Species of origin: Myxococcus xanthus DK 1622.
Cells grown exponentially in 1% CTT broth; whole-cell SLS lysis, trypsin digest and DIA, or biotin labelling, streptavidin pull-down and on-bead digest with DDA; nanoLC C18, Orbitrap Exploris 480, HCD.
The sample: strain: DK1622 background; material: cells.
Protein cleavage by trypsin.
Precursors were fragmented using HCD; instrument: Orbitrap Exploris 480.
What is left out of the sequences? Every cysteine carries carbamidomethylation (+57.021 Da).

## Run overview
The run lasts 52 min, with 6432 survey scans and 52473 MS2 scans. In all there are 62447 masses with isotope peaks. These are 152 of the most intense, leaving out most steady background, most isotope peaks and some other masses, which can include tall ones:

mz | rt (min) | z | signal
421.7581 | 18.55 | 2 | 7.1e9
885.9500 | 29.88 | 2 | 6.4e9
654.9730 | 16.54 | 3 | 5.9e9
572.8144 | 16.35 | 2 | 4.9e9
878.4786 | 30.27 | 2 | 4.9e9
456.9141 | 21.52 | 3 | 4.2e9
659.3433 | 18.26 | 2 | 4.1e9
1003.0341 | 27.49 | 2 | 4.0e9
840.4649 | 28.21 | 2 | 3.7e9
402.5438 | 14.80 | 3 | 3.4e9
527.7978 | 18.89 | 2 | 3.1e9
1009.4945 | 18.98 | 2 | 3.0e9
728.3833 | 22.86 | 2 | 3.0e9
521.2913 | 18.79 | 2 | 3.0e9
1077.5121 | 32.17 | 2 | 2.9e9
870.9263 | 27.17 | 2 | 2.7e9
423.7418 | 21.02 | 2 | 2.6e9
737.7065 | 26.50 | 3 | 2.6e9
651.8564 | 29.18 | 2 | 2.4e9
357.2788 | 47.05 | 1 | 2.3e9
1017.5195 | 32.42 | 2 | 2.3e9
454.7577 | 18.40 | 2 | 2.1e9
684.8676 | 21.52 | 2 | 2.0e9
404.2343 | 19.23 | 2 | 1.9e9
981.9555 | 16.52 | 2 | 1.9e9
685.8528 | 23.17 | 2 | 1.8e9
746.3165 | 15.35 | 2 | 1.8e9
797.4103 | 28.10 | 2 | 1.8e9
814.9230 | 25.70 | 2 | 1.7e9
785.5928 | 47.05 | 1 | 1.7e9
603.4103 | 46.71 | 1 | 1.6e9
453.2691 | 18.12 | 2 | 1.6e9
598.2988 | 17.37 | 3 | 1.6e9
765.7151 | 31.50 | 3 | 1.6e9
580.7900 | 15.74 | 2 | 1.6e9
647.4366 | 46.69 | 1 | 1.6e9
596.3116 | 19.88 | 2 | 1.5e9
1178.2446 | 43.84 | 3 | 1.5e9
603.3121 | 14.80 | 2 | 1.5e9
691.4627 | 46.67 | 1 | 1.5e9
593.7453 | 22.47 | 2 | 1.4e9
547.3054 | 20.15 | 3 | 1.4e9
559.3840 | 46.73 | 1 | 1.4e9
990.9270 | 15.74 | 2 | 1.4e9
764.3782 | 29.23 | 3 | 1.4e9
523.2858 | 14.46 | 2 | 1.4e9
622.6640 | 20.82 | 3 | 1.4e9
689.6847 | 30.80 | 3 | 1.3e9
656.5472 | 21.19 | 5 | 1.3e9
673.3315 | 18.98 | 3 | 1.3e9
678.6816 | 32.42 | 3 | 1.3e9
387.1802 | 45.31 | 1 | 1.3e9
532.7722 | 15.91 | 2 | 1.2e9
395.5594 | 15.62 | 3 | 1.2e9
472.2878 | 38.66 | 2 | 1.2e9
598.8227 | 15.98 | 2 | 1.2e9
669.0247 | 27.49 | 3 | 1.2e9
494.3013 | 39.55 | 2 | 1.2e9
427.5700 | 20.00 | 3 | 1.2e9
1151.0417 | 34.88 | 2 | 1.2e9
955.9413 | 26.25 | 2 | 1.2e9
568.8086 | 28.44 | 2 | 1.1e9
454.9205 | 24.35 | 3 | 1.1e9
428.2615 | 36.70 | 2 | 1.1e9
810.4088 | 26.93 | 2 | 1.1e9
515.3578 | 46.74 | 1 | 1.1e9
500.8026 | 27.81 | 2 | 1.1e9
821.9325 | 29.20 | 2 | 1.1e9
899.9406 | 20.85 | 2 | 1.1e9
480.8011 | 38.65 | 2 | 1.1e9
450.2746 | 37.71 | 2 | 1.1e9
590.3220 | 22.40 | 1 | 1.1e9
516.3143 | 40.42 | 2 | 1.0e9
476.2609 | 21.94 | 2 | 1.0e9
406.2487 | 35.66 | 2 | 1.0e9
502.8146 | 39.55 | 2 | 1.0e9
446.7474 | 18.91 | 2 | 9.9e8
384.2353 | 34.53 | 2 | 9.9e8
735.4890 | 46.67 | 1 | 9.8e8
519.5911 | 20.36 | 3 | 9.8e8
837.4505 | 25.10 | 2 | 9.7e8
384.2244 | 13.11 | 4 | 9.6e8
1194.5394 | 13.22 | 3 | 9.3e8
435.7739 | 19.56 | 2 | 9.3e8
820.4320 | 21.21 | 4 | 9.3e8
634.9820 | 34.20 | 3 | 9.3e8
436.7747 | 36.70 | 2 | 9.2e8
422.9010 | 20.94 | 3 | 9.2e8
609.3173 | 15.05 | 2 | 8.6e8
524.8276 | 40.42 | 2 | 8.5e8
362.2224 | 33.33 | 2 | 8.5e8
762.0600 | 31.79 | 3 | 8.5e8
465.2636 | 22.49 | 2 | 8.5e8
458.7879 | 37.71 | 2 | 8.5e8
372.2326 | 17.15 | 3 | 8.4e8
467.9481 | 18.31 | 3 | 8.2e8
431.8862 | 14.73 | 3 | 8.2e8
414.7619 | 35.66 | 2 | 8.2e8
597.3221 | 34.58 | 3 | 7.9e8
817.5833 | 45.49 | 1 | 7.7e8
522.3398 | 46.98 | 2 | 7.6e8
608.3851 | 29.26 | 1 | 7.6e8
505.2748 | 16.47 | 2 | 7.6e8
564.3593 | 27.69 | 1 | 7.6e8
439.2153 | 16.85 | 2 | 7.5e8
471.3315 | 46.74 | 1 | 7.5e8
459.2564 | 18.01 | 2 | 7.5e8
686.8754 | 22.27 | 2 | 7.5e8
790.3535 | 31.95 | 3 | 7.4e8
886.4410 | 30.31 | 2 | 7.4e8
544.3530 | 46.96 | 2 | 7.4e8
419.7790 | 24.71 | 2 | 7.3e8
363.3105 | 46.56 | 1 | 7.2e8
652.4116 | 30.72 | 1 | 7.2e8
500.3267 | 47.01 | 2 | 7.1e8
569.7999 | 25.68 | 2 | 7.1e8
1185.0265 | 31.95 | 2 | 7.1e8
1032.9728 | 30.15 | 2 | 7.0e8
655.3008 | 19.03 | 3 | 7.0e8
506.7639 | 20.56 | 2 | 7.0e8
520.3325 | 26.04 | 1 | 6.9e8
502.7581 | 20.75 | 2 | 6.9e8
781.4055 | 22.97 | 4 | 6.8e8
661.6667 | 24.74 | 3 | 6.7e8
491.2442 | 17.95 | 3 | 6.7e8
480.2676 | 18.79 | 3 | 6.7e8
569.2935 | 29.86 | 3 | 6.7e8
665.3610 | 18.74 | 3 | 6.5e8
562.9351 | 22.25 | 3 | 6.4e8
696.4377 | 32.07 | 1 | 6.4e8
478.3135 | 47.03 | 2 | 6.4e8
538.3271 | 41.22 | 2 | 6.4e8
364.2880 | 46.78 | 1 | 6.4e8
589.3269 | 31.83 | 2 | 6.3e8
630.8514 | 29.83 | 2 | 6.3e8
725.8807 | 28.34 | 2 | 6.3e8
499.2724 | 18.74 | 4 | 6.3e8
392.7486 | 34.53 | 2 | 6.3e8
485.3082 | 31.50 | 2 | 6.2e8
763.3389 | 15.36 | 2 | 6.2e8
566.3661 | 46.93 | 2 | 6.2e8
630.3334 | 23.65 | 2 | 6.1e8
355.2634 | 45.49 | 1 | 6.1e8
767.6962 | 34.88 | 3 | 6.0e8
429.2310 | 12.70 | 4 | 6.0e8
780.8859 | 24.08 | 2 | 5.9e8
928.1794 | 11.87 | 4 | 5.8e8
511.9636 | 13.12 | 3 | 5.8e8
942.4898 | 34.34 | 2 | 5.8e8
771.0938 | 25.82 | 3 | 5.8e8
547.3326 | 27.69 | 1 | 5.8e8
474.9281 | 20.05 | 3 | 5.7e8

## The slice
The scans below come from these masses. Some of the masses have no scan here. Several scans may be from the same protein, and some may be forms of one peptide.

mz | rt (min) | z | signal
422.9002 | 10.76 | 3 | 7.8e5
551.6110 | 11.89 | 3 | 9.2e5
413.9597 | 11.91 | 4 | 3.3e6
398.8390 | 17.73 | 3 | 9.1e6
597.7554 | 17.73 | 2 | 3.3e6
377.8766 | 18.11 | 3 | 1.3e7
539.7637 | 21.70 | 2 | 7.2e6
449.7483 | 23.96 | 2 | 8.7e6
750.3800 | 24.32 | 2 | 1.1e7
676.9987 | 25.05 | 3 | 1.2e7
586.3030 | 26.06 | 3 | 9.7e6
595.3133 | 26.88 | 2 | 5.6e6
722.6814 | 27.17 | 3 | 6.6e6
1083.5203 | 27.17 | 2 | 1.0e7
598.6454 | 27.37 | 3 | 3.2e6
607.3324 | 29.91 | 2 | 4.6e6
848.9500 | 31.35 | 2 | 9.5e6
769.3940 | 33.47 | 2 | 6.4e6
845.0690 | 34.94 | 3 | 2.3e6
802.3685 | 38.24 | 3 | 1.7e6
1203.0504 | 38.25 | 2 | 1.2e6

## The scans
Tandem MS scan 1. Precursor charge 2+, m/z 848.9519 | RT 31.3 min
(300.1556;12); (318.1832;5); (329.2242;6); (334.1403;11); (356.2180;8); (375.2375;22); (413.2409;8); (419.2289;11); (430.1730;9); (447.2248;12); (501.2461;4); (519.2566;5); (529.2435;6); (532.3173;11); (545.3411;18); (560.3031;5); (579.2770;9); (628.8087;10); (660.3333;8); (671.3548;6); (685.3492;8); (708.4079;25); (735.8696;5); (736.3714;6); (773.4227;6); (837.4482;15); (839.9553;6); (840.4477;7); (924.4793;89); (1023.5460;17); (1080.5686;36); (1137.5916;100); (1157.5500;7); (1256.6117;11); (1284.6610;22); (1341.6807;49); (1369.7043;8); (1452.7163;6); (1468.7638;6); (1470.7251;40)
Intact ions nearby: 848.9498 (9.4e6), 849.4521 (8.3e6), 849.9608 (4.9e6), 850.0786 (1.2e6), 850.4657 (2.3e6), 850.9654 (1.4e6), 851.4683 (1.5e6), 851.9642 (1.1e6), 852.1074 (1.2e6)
Fragment annotation:
mz,ion
1137.5916,y11
924.4793,y8
1341.6807,y13
1470.7251,y14
1080.5686,y10
708.4079,y6
1284.6610,y12
375.2375,y3
545.3411,y5
1023.5460,y9
837.4482,y7
447.2248,internal-LEGF
300.1556,internal-LEG
532.3173,a5
334.1403,internal-EGF
413.2409,b4
356.2180,b3
1452.7163,y14-18
736.3714,y14^2+i
773.4227,b8
735.8696,y14^2
560.3031,b5
Potential peptides: {"ILEGFGGVSEYGITVR": "99%"}

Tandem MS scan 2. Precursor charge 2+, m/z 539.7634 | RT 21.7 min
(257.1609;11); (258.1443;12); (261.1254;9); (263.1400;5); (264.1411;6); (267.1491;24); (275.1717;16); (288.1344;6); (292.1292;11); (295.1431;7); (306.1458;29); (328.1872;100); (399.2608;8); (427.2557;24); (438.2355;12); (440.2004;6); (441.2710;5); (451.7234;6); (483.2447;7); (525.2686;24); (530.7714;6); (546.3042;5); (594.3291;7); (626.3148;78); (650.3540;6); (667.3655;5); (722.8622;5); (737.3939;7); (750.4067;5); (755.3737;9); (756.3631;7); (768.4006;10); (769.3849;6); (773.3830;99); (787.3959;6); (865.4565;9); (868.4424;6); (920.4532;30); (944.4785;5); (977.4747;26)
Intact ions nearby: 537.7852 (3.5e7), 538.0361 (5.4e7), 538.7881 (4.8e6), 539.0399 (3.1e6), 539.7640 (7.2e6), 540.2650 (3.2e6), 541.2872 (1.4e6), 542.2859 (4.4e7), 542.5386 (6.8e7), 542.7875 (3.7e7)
Fragment annotation:
mz,ion
773.3830,y6
626.3148,y5
920.4532,y7
306.1458,b3
977.4747,y8
267.1491,internal-FF-28
525.2686,y4
275.1717,y2
258.1443,y2-17
438.2355,y3
292.1292,internal-YQ
257.1609,y2-18
755.3737,y6-18
295.1431,internal-FF
756.3631,y6-17
288.1344,b3-18
451.7234,y7-18^2
263.1400,y4^2
Potential peptides: {"TGFFTSYQK": "99%"}

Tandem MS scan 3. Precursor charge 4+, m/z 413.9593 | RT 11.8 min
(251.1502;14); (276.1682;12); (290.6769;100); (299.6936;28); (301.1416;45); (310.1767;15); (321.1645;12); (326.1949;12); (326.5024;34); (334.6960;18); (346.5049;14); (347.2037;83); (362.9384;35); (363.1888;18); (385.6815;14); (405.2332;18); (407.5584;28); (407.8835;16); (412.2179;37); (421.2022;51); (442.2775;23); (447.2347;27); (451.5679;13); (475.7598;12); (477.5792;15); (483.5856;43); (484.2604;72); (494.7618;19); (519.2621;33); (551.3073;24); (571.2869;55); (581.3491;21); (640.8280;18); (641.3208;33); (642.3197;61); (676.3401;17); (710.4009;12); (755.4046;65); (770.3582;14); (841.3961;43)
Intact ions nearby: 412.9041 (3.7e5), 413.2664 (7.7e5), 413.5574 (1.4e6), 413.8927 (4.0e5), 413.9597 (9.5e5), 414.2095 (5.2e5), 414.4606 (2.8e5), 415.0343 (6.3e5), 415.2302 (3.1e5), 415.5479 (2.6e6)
Fragment annotation:
mz,ion
484.2604,b5-17
421.2022,y7^2
483.5856,y13^3
841.3961,y7
412.2179,internal-PAKD
362.9384,y13^4
641.3208,y5
519.2621,y9^2
447.2347,y3
640.8280,y11^2
363.1888,y13^4+i
676.3401,y12^2
310.1767,y2
385.6815,y6^2
346.5049,y9^3
770.3582,y6
321.1645,y5^2
Potential peptides: {"GFPAKDPVAEGHHYK": "99%"}
Probable co-eluting peptide: ARVEDALHATR, charge 3, m/z 413.56; its peaks: y2 276.1682, y3 347.2037, b5 571.2869, b6 642.3197, b7 755.4046

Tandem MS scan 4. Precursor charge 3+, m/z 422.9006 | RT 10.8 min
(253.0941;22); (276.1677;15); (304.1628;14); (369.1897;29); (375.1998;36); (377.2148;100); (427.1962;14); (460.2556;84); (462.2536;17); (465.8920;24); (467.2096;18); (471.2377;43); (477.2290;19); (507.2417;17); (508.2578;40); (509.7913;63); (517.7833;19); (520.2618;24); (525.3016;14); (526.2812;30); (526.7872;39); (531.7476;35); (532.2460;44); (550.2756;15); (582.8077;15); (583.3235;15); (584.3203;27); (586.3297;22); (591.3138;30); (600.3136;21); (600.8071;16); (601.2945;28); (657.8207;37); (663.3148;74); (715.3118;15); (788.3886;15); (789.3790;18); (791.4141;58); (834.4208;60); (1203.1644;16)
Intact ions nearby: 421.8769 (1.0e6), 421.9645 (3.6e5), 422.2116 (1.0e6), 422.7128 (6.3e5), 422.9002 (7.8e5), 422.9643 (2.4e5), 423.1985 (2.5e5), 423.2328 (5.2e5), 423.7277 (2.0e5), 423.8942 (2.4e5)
Fragment annotation:
mz,ion
663.3148,y6
791.4141,y7
532.2460,y4-17
584.3203,y10^2
520.2618,y9^2
Potential peptides: {"VKTFKGGLCEK": "65%", "other": "35%"}

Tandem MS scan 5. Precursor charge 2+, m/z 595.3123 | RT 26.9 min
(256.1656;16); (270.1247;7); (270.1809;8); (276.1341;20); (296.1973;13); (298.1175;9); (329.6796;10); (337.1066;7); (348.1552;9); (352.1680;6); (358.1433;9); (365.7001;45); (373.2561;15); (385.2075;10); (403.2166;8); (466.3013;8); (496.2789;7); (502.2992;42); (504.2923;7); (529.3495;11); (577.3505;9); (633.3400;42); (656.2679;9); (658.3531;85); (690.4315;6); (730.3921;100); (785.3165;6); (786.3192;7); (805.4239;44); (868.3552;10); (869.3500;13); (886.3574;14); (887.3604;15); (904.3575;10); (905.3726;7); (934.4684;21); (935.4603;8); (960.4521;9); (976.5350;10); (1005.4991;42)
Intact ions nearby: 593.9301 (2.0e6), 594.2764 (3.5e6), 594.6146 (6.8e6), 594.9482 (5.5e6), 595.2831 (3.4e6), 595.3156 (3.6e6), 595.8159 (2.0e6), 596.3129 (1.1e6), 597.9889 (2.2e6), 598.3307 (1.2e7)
Fragment annotation:
mz,ion
658.3531,y6
805.4239,y7
1005.4991,y9
934.4684,y8
256.1656,b3
329.6796,y6^2
385.2075,b4
348.1552,internal-AEF
403.2166,y7^2
Potential peptides: {"ALAEFPSLDAR": "70%", "other": "30%"}

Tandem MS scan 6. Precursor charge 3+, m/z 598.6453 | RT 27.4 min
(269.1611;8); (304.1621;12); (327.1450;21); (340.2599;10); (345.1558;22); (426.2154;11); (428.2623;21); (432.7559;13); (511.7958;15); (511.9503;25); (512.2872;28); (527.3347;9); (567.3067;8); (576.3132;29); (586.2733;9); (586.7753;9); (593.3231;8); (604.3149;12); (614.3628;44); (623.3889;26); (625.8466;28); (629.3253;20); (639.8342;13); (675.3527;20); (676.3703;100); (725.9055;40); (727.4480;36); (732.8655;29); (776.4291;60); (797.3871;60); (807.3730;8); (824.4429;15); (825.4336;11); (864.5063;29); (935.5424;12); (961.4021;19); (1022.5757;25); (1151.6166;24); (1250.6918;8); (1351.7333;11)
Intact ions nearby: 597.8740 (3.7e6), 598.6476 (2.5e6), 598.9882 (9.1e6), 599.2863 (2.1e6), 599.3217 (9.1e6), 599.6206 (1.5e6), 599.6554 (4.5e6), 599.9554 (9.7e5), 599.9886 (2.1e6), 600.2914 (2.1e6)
Fragment annotation:
mz,ion
623.3889,b6
629.3253,y5
961.4021,y8
304.1621,y2
586.7753,y10^2+i
586.2733,y10^2
Potential peptides: {"KNPLGIPLN(+0.98)GCPLDER": "70%", "other": "30%"}

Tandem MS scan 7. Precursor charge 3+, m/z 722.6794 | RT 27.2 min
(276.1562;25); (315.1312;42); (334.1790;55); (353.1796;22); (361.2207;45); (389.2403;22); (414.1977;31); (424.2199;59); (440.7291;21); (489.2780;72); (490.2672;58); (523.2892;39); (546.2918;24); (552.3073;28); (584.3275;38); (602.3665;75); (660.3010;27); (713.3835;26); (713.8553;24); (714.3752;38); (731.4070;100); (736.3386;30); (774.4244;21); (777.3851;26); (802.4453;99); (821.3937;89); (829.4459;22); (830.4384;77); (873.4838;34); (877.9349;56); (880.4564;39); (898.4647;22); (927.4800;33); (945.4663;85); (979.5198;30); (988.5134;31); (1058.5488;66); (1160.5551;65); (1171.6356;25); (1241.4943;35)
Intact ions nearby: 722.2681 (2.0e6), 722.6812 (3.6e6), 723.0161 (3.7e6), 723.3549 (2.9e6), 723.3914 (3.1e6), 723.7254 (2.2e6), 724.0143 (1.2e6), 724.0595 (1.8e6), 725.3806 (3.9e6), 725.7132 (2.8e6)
Fragment annotation:
mz,ion
731.4070,y6
802.4453,y7
602.3665,y5
489.2780,y4
1160.5551,y11
361.2207,y3
714.3752,y6-17
873.4838,y8
988.5134,y9
660.3010,b7-18
713.3835,y6-18
777.3851,b8
Potential peptides: {"DAFGSSLVTQGDDAAEIQSVR": "45%", "DAFGSSLVTQGDDAAELQSVR": "45%"}
The I/L forms fit the peaks equally well.

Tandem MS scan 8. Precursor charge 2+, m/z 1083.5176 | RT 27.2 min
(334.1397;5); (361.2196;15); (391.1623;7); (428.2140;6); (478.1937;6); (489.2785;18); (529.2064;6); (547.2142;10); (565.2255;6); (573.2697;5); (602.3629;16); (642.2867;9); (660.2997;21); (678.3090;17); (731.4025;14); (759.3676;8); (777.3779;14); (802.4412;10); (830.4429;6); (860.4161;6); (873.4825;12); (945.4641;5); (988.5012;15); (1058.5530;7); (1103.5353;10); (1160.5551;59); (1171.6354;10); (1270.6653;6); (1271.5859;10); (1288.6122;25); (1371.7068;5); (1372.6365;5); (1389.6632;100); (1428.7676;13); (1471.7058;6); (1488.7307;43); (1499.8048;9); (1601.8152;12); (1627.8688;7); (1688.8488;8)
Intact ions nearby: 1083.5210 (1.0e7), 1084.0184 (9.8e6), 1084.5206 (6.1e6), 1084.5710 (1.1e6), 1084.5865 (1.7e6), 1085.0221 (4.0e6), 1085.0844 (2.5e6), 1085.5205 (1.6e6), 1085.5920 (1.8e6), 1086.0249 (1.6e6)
Fragment annotation:
mz,ion
1389.6632,y13
1160.5551,y11
1488.7307,y14
1288.6122,y12
660.2997,b7-18
489.2785,y4
678.3090,b7
602.3629,y5
361.2196,y3
988.5012,y9
777.3779,b8
731.4025,y6
1601.8152,y15
873.4825,y8
1103.5353,y10
1271.5859,y12-17
802.4412,y7
547.2142,b6-18
1688.8488,y16
759.3676,b8-18
391.1623,b4
565.2255,b6
1471.7058,y14-17
478.1937,b5
860.4161,b9-18
334.1397,b3
1372.6365,y13-17
Potential peptides: {"DAFGSSLVTQGDDAAEIQSVR": "50%", "DAFGSSLVTQGDDAAELQSVR": "50%"}
The I/L forms fit the peaks equally well.

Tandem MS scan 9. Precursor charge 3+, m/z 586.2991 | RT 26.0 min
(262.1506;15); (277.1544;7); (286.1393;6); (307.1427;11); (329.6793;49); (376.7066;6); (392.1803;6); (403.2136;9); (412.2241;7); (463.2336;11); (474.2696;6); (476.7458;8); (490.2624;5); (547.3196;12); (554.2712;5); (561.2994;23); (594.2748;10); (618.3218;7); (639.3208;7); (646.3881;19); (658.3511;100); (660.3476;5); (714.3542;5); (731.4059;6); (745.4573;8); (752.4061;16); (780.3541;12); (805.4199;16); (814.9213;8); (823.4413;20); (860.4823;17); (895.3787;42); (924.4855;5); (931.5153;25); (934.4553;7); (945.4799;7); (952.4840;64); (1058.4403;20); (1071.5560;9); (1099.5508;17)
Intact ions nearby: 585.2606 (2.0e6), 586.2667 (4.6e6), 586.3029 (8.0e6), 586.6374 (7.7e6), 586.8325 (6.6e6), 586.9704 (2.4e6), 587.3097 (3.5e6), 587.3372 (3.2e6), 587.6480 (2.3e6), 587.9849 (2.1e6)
Fragment annotation:
mz,ion
658.3511,y6
952.4840,b10
329.6793,y6^2
561.2994,y5
823.4413,b9
1099.5508,b11
805.4199,y7
752.4061,b8
403.2136,y7^2
1071.5560,a11
814.9213,y15^2
476.7458,b10^2
639.3208,b7
934.4553,y8
412.2241,b9^2
474.2696,y4
376.7066,b8^2
924.4855,a10
Potential peptides: {"GAADRPALAEFPSLDAR": "90%"}
Probable co-eluting peptide: AAVADVVASTLR, charge 2, m/z 586.84; its peaks: y5 547.3196, y6 646.3881, y7 745.4573, y8 860.4823, y9 931.5153

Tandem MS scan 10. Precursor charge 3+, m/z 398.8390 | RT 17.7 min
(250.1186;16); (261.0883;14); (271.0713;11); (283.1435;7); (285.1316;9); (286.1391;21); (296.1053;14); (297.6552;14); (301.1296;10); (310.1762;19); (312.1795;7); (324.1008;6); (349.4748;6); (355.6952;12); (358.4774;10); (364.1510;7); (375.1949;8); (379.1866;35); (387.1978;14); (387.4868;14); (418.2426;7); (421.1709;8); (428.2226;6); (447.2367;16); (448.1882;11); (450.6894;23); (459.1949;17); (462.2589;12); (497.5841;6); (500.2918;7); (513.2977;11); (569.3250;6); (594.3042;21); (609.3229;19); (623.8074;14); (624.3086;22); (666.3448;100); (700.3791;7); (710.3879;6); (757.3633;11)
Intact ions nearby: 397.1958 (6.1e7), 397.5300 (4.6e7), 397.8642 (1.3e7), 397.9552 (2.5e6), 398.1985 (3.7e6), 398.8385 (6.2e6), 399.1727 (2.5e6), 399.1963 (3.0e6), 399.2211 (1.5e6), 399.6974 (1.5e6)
Fragment annotation:
mz,ion
379.1866,y5^2
450.6894,y6-17^2
594.3042,y4
310.1762,y2
250.1186,a2
447.2367,y3
297.6552,y4^2
261.0883,b2-17
757.3633,y5
Potential peptides: {"NYCYFHYK": "99%"}

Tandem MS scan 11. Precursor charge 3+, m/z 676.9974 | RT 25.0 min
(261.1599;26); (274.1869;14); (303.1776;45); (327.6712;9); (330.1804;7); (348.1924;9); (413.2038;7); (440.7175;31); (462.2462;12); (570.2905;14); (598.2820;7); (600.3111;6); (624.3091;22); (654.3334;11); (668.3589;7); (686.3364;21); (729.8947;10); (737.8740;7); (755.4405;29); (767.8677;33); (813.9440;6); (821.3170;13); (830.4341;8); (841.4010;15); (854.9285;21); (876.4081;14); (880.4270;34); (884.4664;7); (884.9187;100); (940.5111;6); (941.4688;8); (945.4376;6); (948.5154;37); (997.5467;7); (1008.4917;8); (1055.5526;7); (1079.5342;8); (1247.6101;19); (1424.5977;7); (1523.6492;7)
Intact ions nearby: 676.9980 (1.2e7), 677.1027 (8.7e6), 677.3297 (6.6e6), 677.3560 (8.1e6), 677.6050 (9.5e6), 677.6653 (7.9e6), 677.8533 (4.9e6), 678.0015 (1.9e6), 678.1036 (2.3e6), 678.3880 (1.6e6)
Fragment annotation:
mz,ion
884.9187,y16^2
948.5154,y9
767.8677,y14^2
261.1599,b2
686.3364,y13^2
841.4010,y15^2
876.4081,y16-17^2
348.1924,b3
941.4688,y17^2
330.1804,b3-18
600.3111,y11^2
Potential peptides: {"FISFYGDNHPTYAGNVVK": "90%"}
Probable co-eluting peptide: AKQDLAAWLPHAGVPAAGAPEHVDQR, charge 4, m/z 677.11; its peaks: y2 303.1776, y5 654.3334, y7 880.4270, b8 884.4664, b9 997.5467, y9 1008.4917, y12 1247.6101

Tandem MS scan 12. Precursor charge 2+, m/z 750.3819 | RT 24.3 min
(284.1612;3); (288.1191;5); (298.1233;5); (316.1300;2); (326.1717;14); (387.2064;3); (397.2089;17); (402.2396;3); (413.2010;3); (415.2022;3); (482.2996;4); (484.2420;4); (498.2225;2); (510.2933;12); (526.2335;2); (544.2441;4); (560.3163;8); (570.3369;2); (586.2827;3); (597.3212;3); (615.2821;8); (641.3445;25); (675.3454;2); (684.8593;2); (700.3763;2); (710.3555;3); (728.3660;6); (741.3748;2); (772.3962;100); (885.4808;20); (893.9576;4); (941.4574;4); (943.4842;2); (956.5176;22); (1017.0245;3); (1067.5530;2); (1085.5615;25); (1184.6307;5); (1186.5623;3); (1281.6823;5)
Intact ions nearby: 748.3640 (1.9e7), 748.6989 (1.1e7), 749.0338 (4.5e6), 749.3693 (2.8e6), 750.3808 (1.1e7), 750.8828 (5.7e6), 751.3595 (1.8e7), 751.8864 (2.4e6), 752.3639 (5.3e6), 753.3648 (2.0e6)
Fragment annotation:
mz,ion
772.3962,y8
641.3445,y13^2
1085.5615,y11
956.5176,y10
885.4808,y9
397.2089,internal-PVEA
326.1717,internal-PVE
510.2933,internal-PVEAL
560.3163,y6
615.2821,b6
728.3660,b7
1184.6307,y12
298.1233,b3-18
1281.6823,y13
544.2441,b5
415.2022,b4
284.1612,internal-SPV
387.2064,a4
413.2010,internal-SPVE
710.3555,b7-18
684.8593,y14^2
526.2335,b5-18
700.3763,a7
741.3748,prec-18^2
675.3454,y7
1067.5530,y11-18
316.1300,b3
Potential peptides: {"MSPVEALPDASGAVR": "99%"}

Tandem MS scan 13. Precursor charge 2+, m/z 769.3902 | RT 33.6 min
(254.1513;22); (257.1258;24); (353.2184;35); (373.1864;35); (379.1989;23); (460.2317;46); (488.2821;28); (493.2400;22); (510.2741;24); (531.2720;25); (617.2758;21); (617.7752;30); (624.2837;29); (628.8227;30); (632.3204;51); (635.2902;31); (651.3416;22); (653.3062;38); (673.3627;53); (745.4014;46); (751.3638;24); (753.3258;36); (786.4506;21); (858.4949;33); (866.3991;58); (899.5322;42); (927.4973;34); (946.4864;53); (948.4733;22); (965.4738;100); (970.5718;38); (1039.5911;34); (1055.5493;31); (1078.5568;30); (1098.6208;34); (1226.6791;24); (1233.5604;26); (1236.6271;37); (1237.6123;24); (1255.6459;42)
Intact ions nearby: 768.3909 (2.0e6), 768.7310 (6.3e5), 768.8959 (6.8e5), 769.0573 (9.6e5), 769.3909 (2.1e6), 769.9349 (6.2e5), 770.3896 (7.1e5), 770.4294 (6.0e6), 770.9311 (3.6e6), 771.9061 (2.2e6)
Fragment annotation:
mz,ion
965.4738,y9
866.3991,y8
1236.6271,y12
753.3258,y7
1078.5568,y10
624.2837,y6
531.2720,y10-17^2
493.2400,y5
Potential peptides: {"GLMGTIVLEMGSSSR": "99%"}

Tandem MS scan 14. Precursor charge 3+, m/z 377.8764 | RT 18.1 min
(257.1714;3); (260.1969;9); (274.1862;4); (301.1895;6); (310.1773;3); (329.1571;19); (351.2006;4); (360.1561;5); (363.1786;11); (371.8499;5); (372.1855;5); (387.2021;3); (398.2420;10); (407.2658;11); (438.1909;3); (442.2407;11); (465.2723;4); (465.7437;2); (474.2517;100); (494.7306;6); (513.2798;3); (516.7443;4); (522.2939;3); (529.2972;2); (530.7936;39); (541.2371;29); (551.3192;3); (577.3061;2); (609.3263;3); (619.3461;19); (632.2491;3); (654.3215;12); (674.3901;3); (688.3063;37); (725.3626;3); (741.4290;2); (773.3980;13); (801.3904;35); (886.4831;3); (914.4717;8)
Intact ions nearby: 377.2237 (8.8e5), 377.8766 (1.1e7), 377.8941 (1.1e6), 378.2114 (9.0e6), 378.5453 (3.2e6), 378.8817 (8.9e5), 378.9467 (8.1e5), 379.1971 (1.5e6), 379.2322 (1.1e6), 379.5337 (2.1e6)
Fragment annotation:
mz,ion
474.2517,y8^2
530.7936,y9^2
329.1571,internal-GRD
619.3461,y5
442.2407,internal-LGRD
363.1786,b7^2
407.2658,y3
260.1969,y2
360.1561,internal-PDF
522.2939,y4
310.1773,y5^2
513.2798,b5
725.3626,b7
465.7437,y8-17^2
Potential peptides: {"ALGRDPDFIK": "99%"}

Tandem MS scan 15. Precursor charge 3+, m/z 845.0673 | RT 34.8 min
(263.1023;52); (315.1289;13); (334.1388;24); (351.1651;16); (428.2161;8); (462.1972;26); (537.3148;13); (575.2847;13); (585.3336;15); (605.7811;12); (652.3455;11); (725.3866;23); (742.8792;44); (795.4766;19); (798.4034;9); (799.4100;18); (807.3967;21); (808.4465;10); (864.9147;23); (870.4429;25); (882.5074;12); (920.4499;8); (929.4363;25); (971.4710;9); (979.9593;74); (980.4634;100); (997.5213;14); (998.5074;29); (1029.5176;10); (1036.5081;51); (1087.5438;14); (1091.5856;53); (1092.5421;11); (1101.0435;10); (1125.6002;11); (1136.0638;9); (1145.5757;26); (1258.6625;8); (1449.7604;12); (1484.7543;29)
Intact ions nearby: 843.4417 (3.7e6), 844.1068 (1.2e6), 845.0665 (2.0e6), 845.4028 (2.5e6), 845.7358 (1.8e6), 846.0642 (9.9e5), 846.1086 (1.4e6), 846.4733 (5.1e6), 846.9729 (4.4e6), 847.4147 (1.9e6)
Fragment annotation:
mz,ion
980.4634,y16^2+i
979.9593,y16^2
263.1023,b2
1036.5081,y17^2
742.8792,y12^2
998.5074,y8
1484.7543,y12
1145.5757,y9
462.1972,b4
929.4363,y15^2
870.4429,y7
334.1388,b3
864.9147,y14^2
807.3967,y13^2
799.4100,y6
315.1289,internal-DAQ
575.2847,b5
537.3148,y4
652.3455,y5
798.4034,y13-18^2
1136.0638,y19^2
428.2161,internal-DAQL
1258.6625,y10
Potential peptides: {"FDAQLTEDEPELFQAFDAYRK": "99%"}

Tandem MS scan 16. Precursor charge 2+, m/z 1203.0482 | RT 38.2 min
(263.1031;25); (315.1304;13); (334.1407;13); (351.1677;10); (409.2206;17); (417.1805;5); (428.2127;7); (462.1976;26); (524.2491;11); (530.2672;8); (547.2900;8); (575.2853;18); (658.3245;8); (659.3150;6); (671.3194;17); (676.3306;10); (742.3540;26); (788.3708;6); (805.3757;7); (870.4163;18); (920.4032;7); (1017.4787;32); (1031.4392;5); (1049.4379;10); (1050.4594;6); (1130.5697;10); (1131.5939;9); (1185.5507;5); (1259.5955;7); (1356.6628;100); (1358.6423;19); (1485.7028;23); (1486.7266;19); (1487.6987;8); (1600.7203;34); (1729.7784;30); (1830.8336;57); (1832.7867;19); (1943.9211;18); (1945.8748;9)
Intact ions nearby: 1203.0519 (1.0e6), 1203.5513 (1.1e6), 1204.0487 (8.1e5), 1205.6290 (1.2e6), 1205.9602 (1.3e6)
Against scan 15, the neutral mass is about 128.10 Da lighter. Recurring here: that scan's b2, b3, b4 and b5. Shifted by that mass: scan 15's y4 to 409.2206 (y3 here), y5 to 524.2491 (y4 here), y6 to 671.3194 (y5 here), y7 to 742.3540 (y6 here), y8 to 870.4163 (y7 here).
Fragment annotation:
mz,ion
1356.6628,y11
1830.8336,y15
1600.7203,y13
1017.4787,y8
1729.7784,y14
462.1976,b4
742.3540,y6
263.1031,b2
1485.7028,y12
870.4163,y7
575.2853,b5
1943.9211,y16
671.3194,y5
409.2206,y3
315.1304,internal-DAQ
334.1407,b3
524.2491,y4
1130.5697,y9
676.3306,b6
1049.4379,b9
658.3245,b6-18
547.2900,a5
920.4032,b8
1259.5955,y10
428.2127,internal-DAQL
805.3757,b7
659.3150,b6-17
1031.4392,b9-18
Potential peptides: {"FDAQLTEDEPELFQAFDAYR": "99%"}

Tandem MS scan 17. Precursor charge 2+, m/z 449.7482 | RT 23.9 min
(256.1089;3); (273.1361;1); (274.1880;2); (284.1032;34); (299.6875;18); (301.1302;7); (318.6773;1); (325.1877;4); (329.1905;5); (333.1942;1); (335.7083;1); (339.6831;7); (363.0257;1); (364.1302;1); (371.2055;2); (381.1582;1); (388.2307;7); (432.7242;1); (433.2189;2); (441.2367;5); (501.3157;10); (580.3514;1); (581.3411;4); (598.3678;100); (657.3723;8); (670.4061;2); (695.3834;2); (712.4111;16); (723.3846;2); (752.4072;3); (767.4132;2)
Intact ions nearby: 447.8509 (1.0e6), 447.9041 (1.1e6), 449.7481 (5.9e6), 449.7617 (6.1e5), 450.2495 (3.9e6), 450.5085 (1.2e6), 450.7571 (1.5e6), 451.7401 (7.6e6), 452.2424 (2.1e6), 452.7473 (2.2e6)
Fragment annotation:
mz,ion
598.3678,y5
284.1032,b2-17
299.6875,y5^2
712.4111,y6
501.3157,y4
301.1302,b2
388.2307,y3
441.2367,prec-17^2
325.1877,internal-NPL
581.3411,y5-17
274.1880,y2
695.3834,y6-17
371.2055,y3-17
381.1582,b3-17
273.1361,a2
Potential peptides: {"WNPLNVR": "99%"}

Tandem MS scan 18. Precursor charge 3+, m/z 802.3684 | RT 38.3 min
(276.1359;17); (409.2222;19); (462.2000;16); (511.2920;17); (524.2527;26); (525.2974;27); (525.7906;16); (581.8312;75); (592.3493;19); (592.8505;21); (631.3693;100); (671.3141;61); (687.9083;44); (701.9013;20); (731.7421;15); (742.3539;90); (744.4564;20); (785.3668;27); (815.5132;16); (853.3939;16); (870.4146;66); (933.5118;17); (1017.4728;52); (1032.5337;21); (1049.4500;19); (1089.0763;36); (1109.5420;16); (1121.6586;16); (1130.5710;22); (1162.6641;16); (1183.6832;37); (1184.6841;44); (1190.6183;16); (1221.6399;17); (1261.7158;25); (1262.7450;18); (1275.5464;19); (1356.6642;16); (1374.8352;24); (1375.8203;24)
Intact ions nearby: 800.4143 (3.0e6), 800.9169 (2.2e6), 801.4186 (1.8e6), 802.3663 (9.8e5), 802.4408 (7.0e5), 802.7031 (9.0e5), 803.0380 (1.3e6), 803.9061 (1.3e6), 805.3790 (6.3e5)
The same neutral mass as scan 16, at another charge and at about the same time. Shared peaks include scan 16's y3, y4, y5, y6, y7, y8, y9 and y11.
Fragment annotation:
mz,ion
742.3539,y6
870.4146,y7
671.3141,y5
1017.4728,y8
524.2527,y4
1130.5710,y9
1275.5464,b11
1049.4500,b9
409.2222,y3
853.3939,y7-17
462.2000,b4
1356.6642,y11
Potential peptides: {"FDAQLTEDEPELFQAFDAYR": "90%"}

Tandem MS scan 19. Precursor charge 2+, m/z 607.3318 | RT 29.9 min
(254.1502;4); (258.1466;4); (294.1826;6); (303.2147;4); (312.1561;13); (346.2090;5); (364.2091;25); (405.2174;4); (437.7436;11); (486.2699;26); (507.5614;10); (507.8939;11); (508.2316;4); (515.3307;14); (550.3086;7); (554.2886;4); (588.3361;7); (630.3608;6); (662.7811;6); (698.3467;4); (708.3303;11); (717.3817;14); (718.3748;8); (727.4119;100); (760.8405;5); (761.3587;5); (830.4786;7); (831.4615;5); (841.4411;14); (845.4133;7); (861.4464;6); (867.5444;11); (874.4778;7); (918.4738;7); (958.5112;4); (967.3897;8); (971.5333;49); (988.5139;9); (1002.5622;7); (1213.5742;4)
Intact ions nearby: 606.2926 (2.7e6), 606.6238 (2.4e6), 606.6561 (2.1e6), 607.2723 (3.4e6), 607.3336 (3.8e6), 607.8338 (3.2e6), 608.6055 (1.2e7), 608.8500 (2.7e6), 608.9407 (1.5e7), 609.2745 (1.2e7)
Fragment annotation:
mz,ion
727.4119,y7
971.5333,y9
486.2699,y9^2
364.2091,y7^2
515.3307,y5
437.7436,y8^2
874.4778,y8
630.3608,y6
Potential peptides: {"IEPFPDALVGR": "99%"}

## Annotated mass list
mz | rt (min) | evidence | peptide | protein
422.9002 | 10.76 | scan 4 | VKTFKGGLCEK (uncertain) | Vegetative protein (Q1DAL1), if the peptide is right
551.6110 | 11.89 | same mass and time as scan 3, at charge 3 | GFPAKDPVAEGHHYK | FAD-binding FR-type domain-containing protein (Q1D1I7)
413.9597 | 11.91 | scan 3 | GFPAKDPVAEGHHYK | FAD-binding FR-type domain-containing protein (Q1D1I7)
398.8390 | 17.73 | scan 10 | NYCYFHYK | Vegetative protein (Q1DAL1)
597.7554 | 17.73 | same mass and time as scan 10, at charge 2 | NYCYFHYK | Vegetative protein (Q1DAL1)
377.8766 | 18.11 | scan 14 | ALGRDPDFIK | FAD-binding FR-type domain-containing protein (Q1D1I7)
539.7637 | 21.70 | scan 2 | TGFFTSYQK | FAD-binding FR-type domain-containing protein (Q1D1I7)
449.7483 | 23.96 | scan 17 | WNPLNVR | FAD-binding FR-type domain-containing protein (Q1D1I7)
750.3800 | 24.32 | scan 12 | MSPVEALPDASGAVR | FAD-binding FR-type domain-containing protein (Q1D1I7)
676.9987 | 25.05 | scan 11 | FISFYGDNHPTYAGNVVK | FAD-binding FR-type domain-containing protein (Q1D1I7)
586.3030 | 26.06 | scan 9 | GAADRPALAEFPSLDAR | FAD-binding FR-type domain-containing protein (Q1D1I7)
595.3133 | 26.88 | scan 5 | ALAEFPSLDAR (uncertain) | FAD-binding FR-type domain-containing protein (Q1D1I7), if the peptide is right
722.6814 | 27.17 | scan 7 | DAFGSSLVTQGDDAAEIQSVR (I or L uncertain) | FAD-binding FR-type domain-containing protein (Q1D1I7)
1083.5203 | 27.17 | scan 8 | DAFGSSLVTQGDDAAEIQSVR (I or L uncertain) | FAD-binding FR-type domain-containing protein (Q1D1I7)
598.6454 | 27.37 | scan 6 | KNPLGIPLN(+0.98)GCPLDER (uncertain) | FAD-binding FR-type domain-containing protein (Q1D1I7), if the peptide is right
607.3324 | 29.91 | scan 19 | IEPFPDALVGR | FAD-binding FR-type domain-containing protein (Q1D1I7)
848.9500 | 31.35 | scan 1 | ILEGFGGVSEYGITVR | FAD-binding FR-type domain-containing protein (Q1D1I7)
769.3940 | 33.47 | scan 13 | GLMGTIVLEMGSSSR | FAD-binding FR-type domain-containing protein (Q1D1I7)
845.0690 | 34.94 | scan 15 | FDAQLTEDEPELFQAFDAYRK | FAD-binding FR-type domain-containing protein (Q1D1I7)
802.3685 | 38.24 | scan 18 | FDAQLTEDEPELFQAFDAYR | FAD-binding FR-type domain-containing protein (Q1D1I7)
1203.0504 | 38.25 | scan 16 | FDAQLTEDEPELFQAFDAYR | FAD-binding FR-type domain-containing protein (Q1D1I7)

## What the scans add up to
- Scans 1, 2, 3, 7, 8, 9, 11, 12, 13, 14, 15, 16, 17, 18 and 19: 13 peptides of FAD-binding FR-type domain-containing protein (MXAN_5336, Q1D1I7). These scans cover residues 40-60, 125-141, 211-231, 331-345, 440-446, 489-499, 521-536, 706-715, 758-772, 856-864, 868-885 and 1002-1016 of its 1259 residues. Scans 5 and 6 may belong here too.